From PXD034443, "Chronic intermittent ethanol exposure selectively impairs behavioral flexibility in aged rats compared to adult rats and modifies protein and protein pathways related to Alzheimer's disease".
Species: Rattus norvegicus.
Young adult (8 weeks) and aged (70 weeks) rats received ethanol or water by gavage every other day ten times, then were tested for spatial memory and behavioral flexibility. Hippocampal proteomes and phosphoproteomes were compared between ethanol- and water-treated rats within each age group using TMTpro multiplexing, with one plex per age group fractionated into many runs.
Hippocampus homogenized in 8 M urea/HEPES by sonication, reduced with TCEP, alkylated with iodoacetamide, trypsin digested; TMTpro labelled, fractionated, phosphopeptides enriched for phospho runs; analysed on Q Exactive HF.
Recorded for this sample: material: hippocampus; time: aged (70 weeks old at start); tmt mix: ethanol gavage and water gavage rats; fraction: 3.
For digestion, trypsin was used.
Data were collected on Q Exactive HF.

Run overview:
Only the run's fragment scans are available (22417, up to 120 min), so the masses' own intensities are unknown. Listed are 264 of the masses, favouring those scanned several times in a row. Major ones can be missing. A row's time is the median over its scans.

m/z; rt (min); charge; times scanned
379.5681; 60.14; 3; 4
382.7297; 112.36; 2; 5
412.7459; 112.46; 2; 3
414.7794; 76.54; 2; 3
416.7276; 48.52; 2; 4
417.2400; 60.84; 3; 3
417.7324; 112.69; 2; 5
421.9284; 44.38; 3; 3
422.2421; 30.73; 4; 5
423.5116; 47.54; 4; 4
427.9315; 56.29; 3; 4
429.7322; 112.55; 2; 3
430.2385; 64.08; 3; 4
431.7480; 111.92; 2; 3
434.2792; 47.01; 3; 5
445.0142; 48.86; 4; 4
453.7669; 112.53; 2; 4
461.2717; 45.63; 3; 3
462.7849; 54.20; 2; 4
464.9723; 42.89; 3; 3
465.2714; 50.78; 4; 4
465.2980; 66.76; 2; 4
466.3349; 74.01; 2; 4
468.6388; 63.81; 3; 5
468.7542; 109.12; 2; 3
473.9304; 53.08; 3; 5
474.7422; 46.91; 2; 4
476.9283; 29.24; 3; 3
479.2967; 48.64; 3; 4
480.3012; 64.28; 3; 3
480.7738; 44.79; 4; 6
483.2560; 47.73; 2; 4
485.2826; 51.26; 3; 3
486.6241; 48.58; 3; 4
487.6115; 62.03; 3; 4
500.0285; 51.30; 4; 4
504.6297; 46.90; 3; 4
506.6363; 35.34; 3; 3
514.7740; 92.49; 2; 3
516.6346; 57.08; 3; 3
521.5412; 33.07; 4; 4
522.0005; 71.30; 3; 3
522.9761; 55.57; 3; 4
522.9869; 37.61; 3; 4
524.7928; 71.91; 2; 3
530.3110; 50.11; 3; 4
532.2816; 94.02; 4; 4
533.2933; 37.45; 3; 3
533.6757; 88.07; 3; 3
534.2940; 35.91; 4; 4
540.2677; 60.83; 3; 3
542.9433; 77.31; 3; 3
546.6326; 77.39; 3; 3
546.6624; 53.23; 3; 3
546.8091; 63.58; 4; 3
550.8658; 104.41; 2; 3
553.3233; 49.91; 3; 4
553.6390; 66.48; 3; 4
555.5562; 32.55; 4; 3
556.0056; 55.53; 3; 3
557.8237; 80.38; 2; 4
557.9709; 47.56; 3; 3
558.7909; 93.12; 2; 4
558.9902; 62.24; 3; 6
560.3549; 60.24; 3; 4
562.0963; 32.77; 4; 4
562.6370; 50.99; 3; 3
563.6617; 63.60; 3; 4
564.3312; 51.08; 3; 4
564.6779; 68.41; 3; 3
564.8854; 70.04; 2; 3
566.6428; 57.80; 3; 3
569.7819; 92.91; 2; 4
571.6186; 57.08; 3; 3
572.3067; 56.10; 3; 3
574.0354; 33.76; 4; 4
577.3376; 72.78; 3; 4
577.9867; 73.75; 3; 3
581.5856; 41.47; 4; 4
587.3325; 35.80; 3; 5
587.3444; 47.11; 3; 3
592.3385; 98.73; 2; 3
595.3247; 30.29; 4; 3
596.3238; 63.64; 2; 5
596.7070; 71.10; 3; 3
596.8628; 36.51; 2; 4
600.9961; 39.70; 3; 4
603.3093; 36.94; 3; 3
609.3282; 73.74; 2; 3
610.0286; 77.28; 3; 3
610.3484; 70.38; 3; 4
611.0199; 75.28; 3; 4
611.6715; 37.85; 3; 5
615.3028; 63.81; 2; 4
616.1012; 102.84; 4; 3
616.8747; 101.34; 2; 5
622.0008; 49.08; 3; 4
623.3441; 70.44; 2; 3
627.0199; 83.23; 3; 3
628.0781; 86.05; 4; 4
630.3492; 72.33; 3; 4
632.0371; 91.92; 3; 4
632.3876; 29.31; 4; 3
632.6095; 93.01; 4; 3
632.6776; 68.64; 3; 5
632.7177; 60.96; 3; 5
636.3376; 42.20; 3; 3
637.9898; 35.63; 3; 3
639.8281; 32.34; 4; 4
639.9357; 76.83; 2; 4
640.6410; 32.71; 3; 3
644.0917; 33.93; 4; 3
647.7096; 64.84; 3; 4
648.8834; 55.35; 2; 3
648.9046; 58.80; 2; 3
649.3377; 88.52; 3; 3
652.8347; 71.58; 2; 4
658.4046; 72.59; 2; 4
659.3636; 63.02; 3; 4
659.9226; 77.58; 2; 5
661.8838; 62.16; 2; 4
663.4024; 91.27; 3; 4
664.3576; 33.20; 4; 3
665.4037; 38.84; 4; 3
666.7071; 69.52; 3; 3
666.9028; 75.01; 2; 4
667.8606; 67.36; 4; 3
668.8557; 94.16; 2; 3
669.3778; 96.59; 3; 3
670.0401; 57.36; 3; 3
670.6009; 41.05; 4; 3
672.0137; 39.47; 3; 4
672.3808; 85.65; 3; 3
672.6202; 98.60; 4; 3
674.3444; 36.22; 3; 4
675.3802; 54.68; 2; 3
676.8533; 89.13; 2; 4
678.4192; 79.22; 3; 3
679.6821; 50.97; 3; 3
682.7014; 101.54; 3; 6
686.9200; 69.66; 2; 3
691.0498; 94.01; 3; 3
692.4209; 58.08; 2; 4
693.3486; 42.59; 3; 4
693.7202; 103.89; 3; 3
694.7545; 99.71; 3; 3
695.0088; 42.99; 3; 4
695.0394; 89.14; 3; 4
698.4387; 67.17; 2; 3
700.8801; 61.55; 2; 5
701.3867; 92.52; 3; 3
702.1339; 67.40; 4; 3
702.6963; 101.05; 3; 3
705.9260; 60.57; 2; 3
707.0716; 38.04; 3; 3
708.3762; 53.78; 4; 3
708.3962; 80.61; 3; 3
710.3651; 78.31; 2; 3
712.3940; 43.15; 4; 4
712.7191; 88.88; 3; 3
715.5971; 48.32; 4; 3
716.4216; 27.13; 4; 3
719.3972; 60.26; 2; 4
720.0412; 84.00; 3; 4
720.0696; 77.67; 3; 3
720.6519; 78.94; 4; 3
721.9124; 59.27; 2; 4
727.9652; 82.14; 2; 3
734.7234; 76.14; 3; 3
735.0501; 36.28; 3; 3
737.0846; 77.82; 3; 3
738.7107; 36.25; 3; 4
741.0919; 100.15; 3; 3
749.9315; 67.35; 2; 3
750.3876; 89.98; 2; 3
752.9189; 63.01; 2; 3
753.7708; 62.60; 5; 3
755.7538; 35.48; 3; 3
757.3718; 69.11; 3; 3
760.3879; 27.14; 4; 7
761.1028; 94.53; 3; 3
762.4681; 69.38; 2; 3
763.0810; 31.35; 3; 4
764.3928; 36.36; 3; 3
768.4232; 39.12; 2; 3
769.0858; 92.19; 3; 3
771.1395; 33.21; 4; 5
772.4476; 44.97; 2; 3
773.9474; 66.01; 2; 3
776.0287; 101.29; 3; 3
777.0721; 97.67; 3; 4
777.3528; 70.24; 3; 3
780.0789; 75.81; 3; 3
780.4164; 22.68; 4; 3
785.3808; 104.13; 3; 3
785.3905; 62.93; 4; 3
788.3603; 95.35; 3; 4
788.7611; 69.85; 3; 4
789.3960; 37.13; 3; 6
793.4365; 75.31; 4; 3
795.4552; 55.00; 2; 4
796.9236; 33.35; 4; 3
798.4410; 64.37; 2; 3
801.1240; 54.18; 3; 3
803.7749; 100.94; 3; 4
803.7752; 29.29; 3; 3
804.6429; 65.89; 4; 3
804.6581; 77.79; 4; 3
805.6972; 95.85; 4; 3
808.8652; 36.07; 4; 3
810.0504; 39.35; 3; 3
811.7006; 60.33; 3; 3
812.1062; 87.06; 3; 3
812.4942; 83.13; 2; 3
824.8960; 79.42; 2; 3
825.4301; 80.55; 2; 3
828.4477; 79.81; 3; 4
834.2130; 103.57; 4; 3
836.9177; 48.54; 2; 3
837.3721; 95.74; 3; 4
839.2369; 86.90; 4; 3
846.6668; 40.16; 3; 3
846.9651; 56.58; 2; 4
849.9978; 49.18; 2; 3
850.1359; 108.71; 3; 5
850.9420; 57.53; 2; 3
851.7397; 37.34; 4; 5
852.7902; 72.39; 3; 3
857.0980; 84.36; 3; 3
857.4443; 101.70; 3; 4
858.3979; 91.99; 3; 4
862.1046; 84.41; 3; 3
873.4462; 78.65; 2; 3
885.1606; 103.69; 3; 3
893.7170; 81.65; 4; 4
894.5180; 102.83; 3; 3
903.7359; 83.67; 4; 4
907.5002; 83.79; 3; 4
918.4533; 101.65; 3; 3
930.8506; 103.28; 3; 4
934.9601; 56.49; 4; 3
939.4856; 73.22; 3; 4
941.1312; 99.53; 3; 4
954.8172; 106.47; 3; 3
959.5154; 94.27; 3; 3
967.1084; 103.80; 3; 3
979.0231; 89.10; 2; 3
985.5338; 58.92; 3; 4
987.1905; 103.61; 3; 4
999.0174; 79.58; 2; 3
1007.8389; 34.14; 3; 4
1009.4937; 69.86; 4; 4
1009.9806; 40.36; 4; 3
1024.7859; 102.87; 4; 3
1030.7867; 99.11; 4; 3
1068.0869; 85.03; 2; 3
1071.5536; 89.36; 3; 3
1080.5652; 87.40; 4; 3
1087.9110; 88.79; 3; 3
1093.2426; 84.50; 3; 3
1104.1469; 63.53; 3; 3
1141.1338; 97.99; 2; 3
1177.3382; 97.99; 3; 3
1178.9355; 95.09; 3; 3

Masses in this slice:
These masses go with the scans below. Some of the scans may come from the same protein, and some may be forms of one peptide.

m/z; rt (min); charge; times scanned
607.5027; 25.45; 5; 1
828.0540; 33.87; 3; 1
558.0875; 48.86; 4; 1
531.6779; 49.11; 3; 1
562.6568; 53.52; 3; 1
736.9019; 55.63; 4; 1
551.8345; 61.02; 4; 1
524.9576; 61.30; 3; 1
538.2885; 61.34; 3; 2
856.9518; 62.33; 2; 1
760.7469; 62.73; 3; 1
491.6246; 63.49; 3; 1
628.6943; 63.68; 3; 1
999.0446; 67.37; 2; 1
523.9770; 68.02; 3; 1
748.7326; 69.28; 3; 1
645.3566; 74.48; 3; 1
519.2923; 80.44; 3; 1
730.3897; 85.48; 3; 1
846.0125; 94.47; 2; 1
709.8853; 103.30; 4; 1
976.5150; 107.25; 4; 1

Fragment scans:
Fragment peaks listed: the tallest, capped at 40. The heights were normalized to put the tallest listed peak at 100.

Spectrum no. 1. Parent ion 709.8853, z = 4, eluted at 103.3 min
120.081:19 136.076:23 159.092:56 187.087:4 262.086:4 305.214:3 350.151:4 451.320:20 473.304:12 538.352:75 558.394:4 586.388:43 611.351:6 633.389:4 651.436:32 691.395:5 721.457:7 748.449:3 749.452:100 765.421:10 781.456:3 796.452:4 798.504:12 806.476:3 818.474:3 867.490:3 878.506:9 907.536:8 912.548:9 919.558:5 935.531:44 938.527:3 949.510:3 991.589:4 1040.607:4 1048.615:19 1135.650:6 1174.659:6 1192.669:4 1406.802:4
Leading candidate: (+304.21)-PALYWLSGLTC(+57.02)TEQNFISK(+304.21) - secure, 99%
Source protein: S-formylglutathione hydrolase (Esd, B0BNE5)
Assignments: 451.32 y1, 538.35 y2, 651.44 y3, 798.50 y4, 912.55 y5, 1040.61 y6, 473.30 b2, 586.39 b3, 749.45 b4, 935.53 b5, 1048.62 b6, 1135.65 b7, 1192.67 b8, 1406.80 b10, 1174.66 b8-H2O, 558.39 a3, 721.46 a4, 907.54 a5, 262.09 internal-TC(+57.02), 350.15 internal-YW, 120.08 immonium F, 136.08 immonium Y, 159.09 immonium W, 305.21 whole tag

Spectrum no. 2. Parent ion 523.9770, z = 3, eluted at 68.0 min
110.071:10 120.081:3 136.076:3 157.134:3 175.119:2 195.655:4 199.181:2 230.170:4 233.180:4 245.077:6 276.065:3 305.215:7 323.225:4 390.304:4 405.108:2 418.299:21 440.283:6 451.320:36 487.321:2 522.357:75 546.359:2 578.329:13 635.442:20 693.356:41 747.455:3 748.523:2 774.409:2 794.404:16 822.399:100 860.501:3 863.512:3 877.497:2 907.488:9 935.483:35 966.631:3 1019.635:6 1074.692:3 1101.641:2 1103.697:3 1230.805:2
Leading candidate: (+304.21)-IC(+57.02)DELIAK(+304.21) - secure, 99%
Source protein: Transforming, acidic coiled-coil containing protein 2 (Tacc2, A0A0G2K598)
Assignments: 451.32 y1, 522.36 y2, 635.44 y3, 748.52 y4, 418.30 b1, 578.33 b2, 693.36 b3, 822.40 b4, 935.48 b5, 390.30 a1, 794.40 a4, 907.49 a5, 245.08 internal-DE, 276.07 internal-C(+57.02)D, 405.11 internal-C(+57.02)DE, 305.22 whole tag

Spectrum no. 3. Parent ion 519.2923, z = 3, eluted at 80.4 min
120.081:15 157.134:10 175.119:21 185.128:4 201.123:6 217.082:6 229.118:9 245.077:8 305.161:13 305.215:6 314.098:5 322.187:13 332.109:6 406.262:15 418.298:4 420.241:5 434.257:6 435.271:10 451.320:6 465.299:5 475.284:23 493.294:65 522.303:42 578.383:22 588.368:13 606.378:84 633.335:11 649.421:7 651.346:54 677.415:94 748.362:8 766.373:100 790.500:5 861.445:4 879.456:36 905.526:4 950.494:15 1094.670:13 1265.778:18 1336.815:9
Leading candidate: (+304.21)-TSLALDESLFR - secure, 99%
Source protein: Polyadenylate-binding protein 2 (Pabpn1, A0A8I6A5F1)
Assignments: 175.12 y1, 322.19 y2, 435.27 y3, 522.30 y4, 651.35 y5, 766.37 y6, 879.46 y7, 950.49 y8, 406.26 b1, 493.29 b2, 606.38 b3, 677.42 b4, 790.50 b5, 905.53 b6, 305.16 y2-NH3, 633.34 y5-H2O, 748.36 y6-H2O, 861.45 y7-H2O, 475.28 b2-H2O, 588.37 b3-H2O, 465.30 a2, 578.38 a3, 649.42 a4, 157.13 internal-LA-CO, 185.13 internal-LA, 201.12 internal-SL, 217.08 internal-ES, 229.12 internal-LD, 245.08 internal-DE, 314.10 internal-DES-H2O, 332.11 internal-DES, 120.08 immonium F, 305.22 whole tag

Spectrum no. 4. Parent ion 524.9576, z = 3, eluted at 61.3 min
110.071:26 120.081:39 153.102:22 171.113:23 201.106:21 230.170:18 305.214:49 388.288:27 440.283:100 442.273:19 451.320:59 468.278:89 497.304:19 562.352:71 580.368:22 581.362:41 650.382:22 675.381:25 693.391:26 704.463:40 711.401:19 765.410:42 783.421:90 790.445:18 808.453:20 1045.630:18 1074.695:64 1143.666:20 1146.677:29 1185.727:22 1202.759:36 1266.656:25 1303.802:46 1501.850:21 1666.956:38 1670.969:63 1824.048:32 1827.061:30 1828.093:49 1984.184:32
Leading candidate: (+304.21)-YLSDPME(-18.01)K(+304.21) - uncertain, 50% or (+304.21)-YLS(-18.01)DPMEK(+304.21) - outside chance, 20% or (+304.21)-YLSD(-18.01)PMEK(+304.21) - outside chance, 10%
Source protein: Synaptoporin (Synpr, P22831)
Assignments for the leading candidate: 451.32 y1, 562.35 y2, 693.39 y3, 790.45 y4, 468.28 b1, 581.36 b2, 783.42 b4, 675.38 y3-H2O, 650.38 b3-H2O, 765.41 b4-H2O, 440.28 a1, 305.21 whole tag

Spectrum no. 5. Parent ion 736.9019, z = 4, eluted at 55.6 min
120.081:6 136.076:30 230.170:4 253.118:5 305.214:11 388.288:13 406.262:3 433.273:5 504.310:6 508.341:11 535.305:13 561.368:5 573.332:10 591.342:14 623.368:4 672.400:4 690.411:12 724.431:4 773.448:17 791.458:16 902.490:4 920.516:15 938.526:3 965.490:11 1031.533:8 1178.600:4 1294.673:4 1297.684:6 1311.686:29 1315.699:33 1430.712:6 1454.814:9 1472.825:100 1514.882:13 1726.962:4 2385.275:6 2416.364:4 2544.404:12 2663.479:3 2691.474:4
Leading candidate: (+304.21)-QASVTYQK(+304.21)PDK(+304.21)QEEFYA - secure, 99%
Source protein: Syndecan-3 (Sdc3, P33671)
Assignments: 253.12 y2, 1430.71 y9, 433.27 b1, 504.31 b2, 591.34 b3, 690.41 b4, 791.46 b5, 1514.88 b8, 1726.96 b10, 2416.36 b13, 573.33 b3-H2O, 672.40 b4-H2O, 773.45 b5-H2O, 724.43 internal-YQK(+304.21), 902.49 internal-PDK(+304.21)QE, 1031.53 internal-PDK(+304.21)QEE, 120.08 immonium F, 136.08 immonium Y, 305.21 whole tag

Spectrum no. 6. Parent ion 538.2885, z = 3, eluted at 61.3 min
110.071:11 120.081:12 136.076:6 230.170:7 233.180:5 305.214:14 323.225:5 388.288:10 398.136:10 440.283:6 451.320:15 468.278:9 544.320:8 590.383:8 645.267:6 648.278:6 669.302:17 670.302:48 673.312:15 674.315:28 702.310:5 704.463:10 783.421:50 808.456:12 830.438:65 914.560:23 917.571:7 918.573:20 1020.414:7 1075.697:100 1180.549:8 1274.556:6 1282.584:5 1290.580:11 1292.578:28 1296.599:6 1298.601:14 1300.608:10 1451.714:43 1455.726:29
Leading candidate: (+304.21)-YLSDPMEK(+304.21), carrying a sodium ion in place of a proton (+21.982 Da) at an undetermined site - outside chance, 30%
Source protein: Synaptoporin (Synpr, P22831), if the peptide is right
Assignments: 451.32 y1, 830.44 y4, 468.28 b1, 783.42 b4, 440.28 a1, 136.08 immonium Y, 305.21 whole tag

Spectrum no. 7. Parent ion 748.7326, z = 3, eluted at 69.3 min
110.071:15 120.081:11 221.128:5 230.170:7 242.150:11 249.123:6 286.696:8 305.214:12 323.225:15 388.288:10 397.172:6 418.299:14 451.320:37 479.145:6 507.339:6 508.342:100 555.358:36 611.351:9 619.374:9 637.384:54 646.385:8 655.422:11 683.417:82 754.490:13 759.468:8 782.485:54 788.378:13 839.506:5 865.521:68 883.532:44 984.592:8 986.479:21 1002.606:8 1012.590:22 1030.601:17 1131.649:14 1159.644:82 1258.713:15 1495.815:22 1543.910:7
Leading candidate: (+304.21)-LHQVTFEVPTC(+47.98)EGK(+304.21) - probable, 90%
Source protein: Synaptoporin (Synpr, P22831)
Assignments: 451.32 y1, 508.34 y2, 637.38 y3, 788.38 y4, 986.48 y6, 418.30 b1, 555.36 b2, 683.42 b3, 782.49 b4, 883.53 b5, 1030.60 b6, 1159.64 b7, 1258.71 b8, 619.37 y3-H2O, 865.52 b5-H2O, 1012.59 b6-H2O, 655.42 a3, 754.49 a4, 1002.61 a6, 1131.65 a7, 221.13 internal-TF-CO, 249.12 internal-TF, 479.15 internal-PTC(+47.98)E, 110.07 immonium H, 120.08 immonium F, 305.21 whole tag

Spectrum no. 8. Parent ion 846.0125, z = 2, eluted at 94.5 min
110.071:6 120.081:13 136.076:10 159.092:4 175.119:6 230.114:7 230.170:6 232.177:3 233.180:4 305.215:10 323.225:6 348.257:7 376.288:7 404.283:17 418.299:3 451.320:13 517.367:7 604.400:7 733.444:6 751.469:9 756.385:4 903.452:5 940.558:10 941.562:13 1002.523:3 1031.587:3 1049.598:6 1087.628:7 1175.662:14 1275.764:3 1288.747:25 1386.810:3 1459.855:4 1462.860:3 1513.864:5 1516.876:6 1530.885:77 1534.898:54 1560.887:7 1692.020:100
Leading candidate: (+304.21)-VLSFPGGSLLLAGR - secure, 99%
Source protein: Cytoplasmic dynein 2 heavy chain 1 (Dync2h1, Q9JJ79)
Assignments: 175.12 y1, 940.56 y10, 1087.63 y11, 404.28 b1, 517.37 b2, 604.40 b3, 751.47 b4, 1049.60 b8, 1275.76 b10, 1031.59 b8-H2O, 376.29 a1, 120.08 immonium F, 305.22 whole tag

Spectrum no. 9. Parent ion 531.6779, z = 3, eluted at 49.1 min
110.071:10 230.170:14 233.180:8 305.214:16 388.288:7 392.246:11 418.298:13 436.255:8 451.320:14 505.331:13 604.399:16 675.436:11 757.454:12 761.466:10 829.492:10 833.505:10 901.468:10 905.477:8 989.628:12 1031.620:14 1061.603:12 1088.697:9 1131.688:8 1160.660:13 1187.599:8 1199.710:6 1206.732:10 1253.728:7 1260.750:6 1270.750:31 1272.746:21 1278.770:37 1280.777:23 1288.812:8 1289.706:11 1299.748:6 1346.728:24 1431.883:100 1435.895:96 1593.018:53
Leading candidate: no confident match

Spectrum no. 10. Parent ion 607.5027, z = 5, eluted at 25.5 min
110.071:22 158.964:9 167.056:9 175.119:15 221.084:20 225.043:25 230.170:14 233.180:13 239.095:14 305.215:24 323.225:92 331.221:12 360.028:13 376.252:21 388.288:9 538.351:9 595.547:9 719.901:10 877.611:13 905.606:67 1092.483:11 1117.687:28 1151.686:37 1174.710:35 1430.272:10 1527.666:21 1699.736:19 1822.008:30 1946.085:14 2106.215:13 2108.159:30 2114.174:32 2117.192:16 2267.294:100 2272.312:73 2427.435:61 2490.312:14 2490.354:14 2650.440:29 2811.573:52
Leading candidate: (+304.21)-APK(+304.21)PDGPGGGPGGSHM(+15.99)GGNYGDDRR - probable, 90%
Source protein: RNA-binding protein FUS (Fus, F7FDP3)
Assignments: 175.12 y1, 331.22 y2, 376.25 b1, 905.61 b3, 1117.69 b5, 1174.71 b6, 1092.48 y10-CH4SO, 1527.67 y15-CH4SO, 877.61 a3, 110.07 immonium H, 305.22 whole tag

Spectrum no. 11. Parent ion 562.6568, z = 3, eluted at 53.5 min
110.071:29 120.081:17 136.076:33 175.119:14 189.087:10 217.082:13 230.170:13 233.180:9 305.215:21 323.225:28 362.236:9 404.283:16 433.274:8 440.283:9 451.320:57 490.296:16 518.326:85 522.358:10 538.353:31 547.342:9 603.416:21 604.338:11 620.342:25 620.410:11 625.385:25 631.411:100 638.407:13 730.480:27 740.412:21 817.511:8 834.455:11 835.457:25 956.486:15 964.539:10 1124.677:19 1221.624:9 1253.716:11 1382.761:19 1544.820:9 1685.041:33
Leading candidate: (+304.21)-VNLVSEDSSK(+304.21) - secure, 99%
Source protein: ArfGAP with RhoGAP domain, ankyrin repeat and PH domain 2 (Arap2, A0ABK0LIB6)
Assignments: 451.32 y1, 538.35 y2, 625.39 y3, 740.41 y4, 956.49 y6, 404.28 b1, 518.33 b2, 631.41 b3, 730.48 b4, 817.51 b5, 603.42 a3, 189.09 internal-SE-CO, 217.08 internal-SE, 305.22 whole tag

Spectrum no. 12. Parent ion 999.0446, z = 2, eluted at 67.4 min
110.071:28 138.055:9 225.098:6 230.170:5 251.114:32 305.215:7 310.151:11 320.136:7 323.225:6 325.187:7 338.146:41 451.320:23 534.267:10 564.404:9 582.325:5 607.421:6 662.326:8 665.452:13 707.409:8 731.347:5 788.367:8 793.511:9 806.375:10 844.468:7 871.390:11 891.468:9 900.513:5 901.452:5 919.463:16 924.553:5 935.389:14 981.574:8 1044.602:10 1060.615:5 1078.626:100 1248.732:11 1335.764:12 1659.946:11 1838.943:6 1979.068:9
Leading candidate: (+42.01)-AHSPVQSGLPGMQTLK(+304.21) - secure, 99%
Source protein: Serine/threonine-protein kinase 24 (Stk24, B0LT89)
Assignments: 451.32 y1, 564.40 y2, 665.45 y3, 793.51 y4, 924.55 y5, 981.57 y6, 1078.63 y7, 1248.73 y9, 1335.76 y10, 1659.95 y13, 251.11 b2, 338.15 b3, 534.27 b5, 662.33 b6, 806.38 b8, 919.46 b9, 1060.62 y7-H2O, 320.14 b3-H2O, 731.35 b7-H2O, 788.37 b8-H2O, 901.45 b9-H2O, 310.15 a3, 891.47 a9, 225.10 internal-HS, 325.19 internal-PVQ, 582.33 internal-PVQSGL, 110.07 immonium H, 305.22 whole tag

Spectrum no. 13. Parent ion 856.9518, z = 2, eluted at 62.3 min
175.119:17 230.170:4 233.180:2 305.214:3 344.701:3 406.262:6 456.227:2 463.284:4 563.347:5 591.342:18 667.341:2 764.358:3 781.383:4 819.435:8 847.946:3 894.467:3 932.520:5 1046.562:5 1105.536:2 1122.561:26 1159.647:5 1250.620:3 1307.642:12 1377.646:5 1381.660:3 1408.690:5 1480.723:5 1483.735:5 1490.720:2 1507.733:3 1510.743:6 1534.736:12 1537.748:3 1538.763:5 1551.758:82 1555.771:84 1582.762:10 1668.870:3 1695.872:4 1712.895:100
Leading candidate: (+304.21)-TGQPMINLYTDR - secure, 99%
Source protein: RNA-binding protein FUS (Fus, F7FDP3)
Assignments: 175.12 y1, 667.34 y5, 781.38 y6, 894.47 y7, 1122.56 y9, 1250.62 y10, 1307.64 y11, 406.26 b1, 463.28 b2, 591.34 b3, 819.44 b5, 932.52 b6, 1046.56 b7, 1159.65 b8, 764.36 y6-NH3, 1105.54 y9-NH3, 563.35 a3, 847.95 parent-H2O²⁺, 1712.90 parent, 456.23 internal-PMIN, 305.21 whole tag

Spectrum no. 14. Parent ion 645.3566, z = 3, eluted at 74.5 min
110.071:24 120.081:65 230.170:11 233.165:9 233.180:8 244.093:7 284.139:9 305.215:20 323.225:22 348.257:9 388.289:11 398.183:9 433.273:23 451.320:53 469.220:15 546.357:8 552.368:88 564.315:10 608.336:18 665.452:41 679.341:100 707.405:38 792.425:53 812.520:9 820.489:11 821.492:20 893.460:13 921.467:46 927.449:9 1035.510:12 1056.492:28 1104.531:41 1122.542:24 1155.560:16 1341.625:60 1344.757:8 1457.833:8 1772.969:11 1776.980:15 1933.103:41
Leading candidate: (+304.21)-QMDIENSFITK(+304.21) - secure, 99%
Source protein: ArfGAP with RhoGAP domain, ankyrin repeat and PH domain 2 (Arap2, A0ABK0LIB6)
Assignments: 451.32 y1, 552.37 y2, 665.45 y3, 812.52 y4, 433.27 b1, 564.32 b2, 679.34 b3, 792.43 b4, 921.47 b5, 1035.51 b6, 1122.54 b7, 1104.53 b7-H2O, 244.09 internal-EN, 120.08 immonium F, 305.22 whole tag

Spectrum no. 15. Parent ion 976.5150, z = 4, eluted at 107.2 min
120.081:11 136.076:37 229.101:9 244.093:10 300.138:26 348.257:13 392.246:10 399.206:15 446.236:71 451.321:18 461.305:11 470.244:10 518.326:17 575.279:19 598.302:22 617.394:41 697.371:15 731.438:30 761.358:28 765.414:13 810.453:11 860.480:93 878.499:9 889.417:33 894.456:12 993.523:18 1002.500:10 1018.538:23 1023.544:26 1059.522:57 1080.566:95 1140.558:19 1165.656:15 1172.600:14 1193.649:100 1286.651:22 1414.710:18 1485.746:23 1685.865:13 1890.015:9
Leading candidate: (+304.21)-GVGVNEYGLPMAVAQVLSQSLAQNLGIQWEPSSR - secure, 99%
Source protein: ADAM metallopeptidase domain 23 (Adam23, A0A8I6AMQ9)
Assignments: 446.24 y4, 575.28 y5, 761.36 y6, 889.42 y7, 1002.50 y8, 1059.52 y9, 1172.60 y10, 1286.65 y11, 1414.71 y12, 1485.75 y13, 1685.87 y15, 461.31 b2, 518.33 b3, 617.39 b4, 731.44 b5, 860.48 b6, 1023.54 b7, 1080.57 b8, 1193.65 b9, 1890.02 b16, 1165.66 a9, 229.10 internal-PM, 244.09 internal-NE, 300.14 internal-PMA, 399.21 internal-GLPM, 470.24 internal-PMAVA, 598.30 internal-PMAVAQ, 136.08 immonium Y

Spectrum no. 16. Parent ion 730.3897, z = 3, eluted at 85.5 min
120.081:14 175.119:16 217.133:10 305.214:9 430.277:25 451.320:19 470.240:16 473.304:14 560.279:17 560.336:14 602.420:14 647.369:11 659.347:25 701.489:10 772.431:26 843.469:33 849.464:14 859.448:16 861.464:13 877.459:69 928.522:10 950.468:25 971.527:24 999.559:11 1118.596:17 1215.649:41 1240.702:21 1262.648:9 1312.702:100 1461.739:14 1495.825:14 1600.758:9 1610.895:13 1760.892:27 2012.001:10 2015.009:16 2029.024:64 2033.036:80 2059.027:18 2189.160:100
Leading candidate: (+304.21)-PASSTEPPFQALVEAAGGR - secure, 99%
Source protein: Similar to human chromosome 2 open reading frame 72 (C9h2orf72, D4A6R4)
Assignments: 175.12 y1, 560.28 y6, 659.35 y7, 772.43 y8, 843.47 y9, 971.53 y10, 1118.60 y11, 1215.65 y12, 1312.70 y13, 473.30 b2, 560.34 b3, 647.37 b4, 877.46 b6, 859.45 b6-H2O, 849.46 a6, 2189.16 parent, 470.24 internal-PPFQ, 120.08 immonium F, 305.21 whole tag

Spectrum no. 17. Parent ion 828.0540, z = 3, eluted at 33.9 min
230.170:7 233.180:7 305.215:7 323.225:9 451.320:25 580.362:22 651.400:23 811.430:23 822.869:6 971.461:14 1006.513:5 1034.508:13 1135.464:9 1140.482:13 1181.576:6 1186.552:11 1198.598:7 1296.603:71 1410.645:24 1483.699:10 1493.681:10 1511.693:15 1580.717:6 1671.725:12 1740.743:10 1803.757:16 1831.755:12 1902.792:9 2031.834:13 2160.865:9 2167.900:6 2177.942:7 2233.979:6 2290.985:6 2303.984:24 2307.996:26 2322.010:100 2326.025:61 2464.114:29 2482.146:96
Leading candidate: (+304.21)-EREGEEFDNTC(+57.02)C(+57.02)AEK(+304.21) - secure, 99%
Source protein: Potassium voltage-gated channel subfamily B member 1 (Kcnb1, P15387)
Assignments: 451.32 y1, 580.36 y2, 651.40 y3, 811.43 y4, 971.46 y5, 1186.55 y7, 1034.51 b6, 1181.58 b7, 1296.60 b8, 1410.65 b9, 1511.69 b10, 1671.73 b11, 1831.76 b12, 1902.79 b13, 2031.83 b14, 1493.68 b10-H2O, 1006.51 a6, 1483.70 a10, 1803.76 a12, 2482.15 parent, 305.22 whole tag

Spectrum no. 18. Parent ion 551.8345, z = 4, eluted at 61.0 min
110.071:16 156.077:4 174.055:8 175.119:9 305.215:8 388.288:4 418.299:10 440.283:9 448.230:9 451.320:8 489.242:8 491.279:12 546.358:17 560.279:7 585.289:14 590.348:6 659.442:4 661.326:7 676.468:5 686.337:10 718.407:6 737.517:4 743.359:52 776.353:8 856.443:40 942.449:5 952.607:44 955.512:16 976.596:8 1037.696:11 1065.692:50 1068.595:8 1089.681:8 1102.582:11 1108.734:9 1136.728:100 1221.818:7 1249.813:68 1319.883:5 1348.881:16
Leading candidate: (+304.21)-K(+304.21)TNLALVIGTHSWR - secure, 99%
Source protein: Sodium/calcium exchanger 2 (Slc8a2, P48768)
Assignments: 175.12 y1, 448.23 y3, 585.29 y4, 686.34 y5, 743.36 y6, 856.44 y7, 955.51 y8, 1068.60 y9, 737.52 b1, 952.61 b3, 1065.69 b4, 1136.73 b5, 1249.81 b6, 1348.88 b7, 1037.70 a4, 1108.73 a5, 1221.82 a6, 110.07 immonium H, 305.22 whole tag

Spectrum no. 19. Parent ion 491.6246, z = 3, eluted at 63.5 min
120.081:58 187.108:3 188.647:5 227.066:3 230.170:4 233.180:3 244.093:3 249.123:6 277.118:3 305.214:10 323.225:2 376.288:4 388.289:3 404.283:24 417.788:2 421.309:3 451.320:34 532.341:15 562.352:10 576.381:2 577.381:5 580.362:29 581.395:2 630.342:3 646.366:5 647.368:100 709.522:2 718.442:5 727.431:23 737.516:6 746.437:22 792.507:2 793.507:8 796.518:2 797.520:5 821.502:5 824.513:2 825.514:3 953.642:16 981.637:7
Leading candidate: (+304.21)-VQDVFEK(+304.21) - secure, 99%
Source protein: Voltage-dependent calcium channel subunit alpha-2/delta-2 (Cacna2d2, Q8CFG6)
Assignments: 451.32 y1, 580.36 y2, 727.43 y3, 404.28 b1, 532.34 b2, 647.37 b3, 746.44 b4, 562.35 y2-H2O, 630.34 b3-NH3, 376.29 a1, 718.44 a4, 244.09 internal-QD, 249.12 internal-FE-CO, 277.12 internal-FE, 120.08 immonium F, 305.21 whole tag

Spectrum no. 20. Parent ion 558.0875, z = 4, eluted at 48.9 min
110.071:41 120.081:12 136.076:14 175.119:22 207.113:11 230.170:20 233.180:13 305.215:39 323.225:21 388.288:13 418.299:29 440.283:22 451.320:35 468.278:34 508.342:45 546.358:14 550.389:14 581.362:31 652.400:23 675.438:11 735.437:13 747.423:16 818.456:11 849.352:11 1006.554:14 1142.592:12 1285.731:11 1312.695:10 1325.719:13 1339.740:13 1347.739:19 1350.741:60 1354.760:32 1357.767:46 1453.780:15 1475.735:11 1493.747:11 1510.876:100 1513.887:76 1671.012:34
Leading candidate: (+304.21)-TK(+304.21)EEDNQLIVK(+304.21) - probable, 90%
Source protein: CD82 antigen (Cd82, O70352)
Assignments: 451.32 y1, 550.39 y2, 1325.72 b6, 1453.78 b7, 305.22 whole tag

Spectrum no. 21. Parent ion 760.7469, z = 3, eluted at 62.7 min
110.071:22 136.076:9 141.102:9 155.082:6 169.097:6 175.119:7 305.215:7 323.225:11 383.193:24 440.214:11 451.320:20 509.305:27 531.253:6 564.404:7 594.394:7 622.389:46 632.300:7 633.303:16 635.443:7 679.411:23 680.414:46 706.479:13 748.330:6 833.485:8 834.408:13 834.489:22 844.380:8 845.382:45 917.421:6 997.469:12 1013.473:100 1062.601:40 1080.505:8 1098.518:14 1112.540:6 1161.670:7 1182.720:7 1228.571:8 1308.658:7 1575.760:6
Leading candidate: (+304.21)-DNWNYTPLHEAAIK(+304.21) - secure, 99%
Source protein: Poly [ADP-ribose] polymerase (Tnks, A0ABK0LGN7)
Assignments: 451.32 y1, 564.40 y2, 635.44 y3, 706.48 y4, 1182.72 y8, 834.41 b4, 997.47 b5, 1098.52 b6, 1308.66 b8, 1080.51 b6-H2O, 110.07 immonium H, 136.08 immonium Y, 305.22 whole tag

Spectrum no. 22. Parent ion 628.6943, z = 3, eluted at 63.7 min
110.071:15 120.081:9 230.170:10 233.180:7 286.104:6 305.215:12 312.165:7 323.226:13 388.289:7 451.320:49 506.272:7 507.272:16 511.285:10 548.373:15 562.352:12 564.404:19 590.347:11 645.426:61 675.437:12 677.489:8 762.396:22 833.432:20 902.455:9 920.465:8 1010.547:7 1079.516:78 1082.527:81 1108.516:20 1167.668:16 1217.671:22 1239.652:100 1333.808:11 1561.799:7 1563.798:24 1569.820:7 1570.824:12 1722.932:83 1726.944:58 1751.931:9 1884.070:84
Leading candidate: (+304.21)-DVAGDASESALLK(+304.21) - probable, 85%
Assignments: 451.32 y1, 564.40 y2, 677.49 y3, 590.35 b3, 762.40 b5, 833.43 b6, 920.47 b7, 902.46 b7-H2O, 562.35 a3, 305.22 whole tag

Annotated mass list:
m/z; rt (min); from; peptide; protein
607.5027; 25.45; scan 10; (+304.21)-APK(+304.21)PDGPGGGPGGSHM(+15.99)GGNYGDDRR; Fus
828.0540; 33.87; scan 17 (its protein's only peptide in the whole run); (+304.21)-EREGEEFDNTC(+57.02)C(+57.02)AEK(+304.21); Kcnb1 (rests on one peptide)
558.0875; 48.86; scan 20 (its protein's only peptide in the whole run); (+304.21)-TK(+304.21)EEDNQLIVK(+304.21); Cd82 (rests on one peptide)
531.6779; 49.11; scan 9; unknown; -
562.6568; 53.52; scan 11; (+304.21)-VNLVSEDSSK(+304.21); Arap2
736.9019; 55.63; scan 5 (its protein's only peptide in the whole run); (+304.21)-QASVTYQK(+304.21)PDK(+304.21)QEEFYA; Sdc3 (rests on one peptide)
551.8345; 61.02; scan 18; (+304.21)-K(+304.21)TNLALVIGTHSWR; Slc8a2
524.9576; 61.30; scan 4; (+304.21)-YLSDPME(-18.01)K(+304.21) (site uncertain); Synpr
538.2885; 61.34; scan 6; (+304.21)-YLSDPMEK(+304.21) with a sodium ion in place of a proton (+21.982 Da); the site is not settled (only a guess); Synpr, if the peptide is right
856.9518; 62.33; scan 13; (+304.21)-TGQPMINLYTDR; Fus
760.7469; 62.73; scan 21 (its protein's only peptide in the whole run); (+304.21)-DNWNYTPLHEAAIK(+304.21); Tnks (rests on one peptide)
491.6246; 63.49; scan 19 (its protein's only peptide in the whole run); (+304.21)-VQDVFEK(+304.21); Cacna2d2 (rests on one peptide)
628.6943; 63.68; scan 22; (+304.21)-DVAGDASESALLK(+304.21); -
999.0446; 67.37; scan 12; (+42.01)-AHSPVQSGLPGMQTLK(+304.21); Stk24
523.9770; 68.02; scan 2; (+304.21)-IC(+57.02)DELIAK(+304.21); Tacc2
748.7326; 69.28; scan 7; (+304.21)-LHQVTFEVPTC(+47.98)EGK(+304.21); Synpr
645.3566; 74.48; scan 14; (+304.21)-QMDIENSFITK(+304.21); Arap2
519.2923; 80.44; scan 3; (+304.21)-TSLALDESLFR; Pabpn1
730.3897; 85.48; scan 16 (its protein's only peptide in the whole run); (+304.21)-PASSTEPPFQALVEAAGGR; C9h2orf72 (rests on one peptide)
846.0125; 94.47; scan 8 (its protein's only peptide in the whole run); (+304.21)-VLSFPGGSLLLAGR; Dync2h1 (rests on one peptide)
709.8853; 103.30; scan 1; (+304.21)-PALYWLSGLTC(+57.02)TEQNFISK(+304.21); Esd
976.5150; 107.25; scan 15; (+304.21)-GVGVNEYGLPMAVAQVLSQSLAQNLGIQWEPSSR; Adam23

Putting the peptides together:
- Scans 4 and 7: 2 peptides of Synaptoporin (Synpr, P22831). These scans cover residues 51-64 and 210-217 of its 265 residues. Scan 6 may belong here too.
- Scans 10 and 13: 2 peptides of RNA-binding protein FUS (Fus, F7FDP3). These scans cover residues 310-321 and 442-466 of its 518 residues.
- Scans 11 and 14: 2 peptides of ArfGAP with RhoGAP domain, ankyrin repeat and PH domain 2 (Arap2, A0ABK0LIB6). These scans cover residues 196-205 and 1302-1312 of its 1709 residues.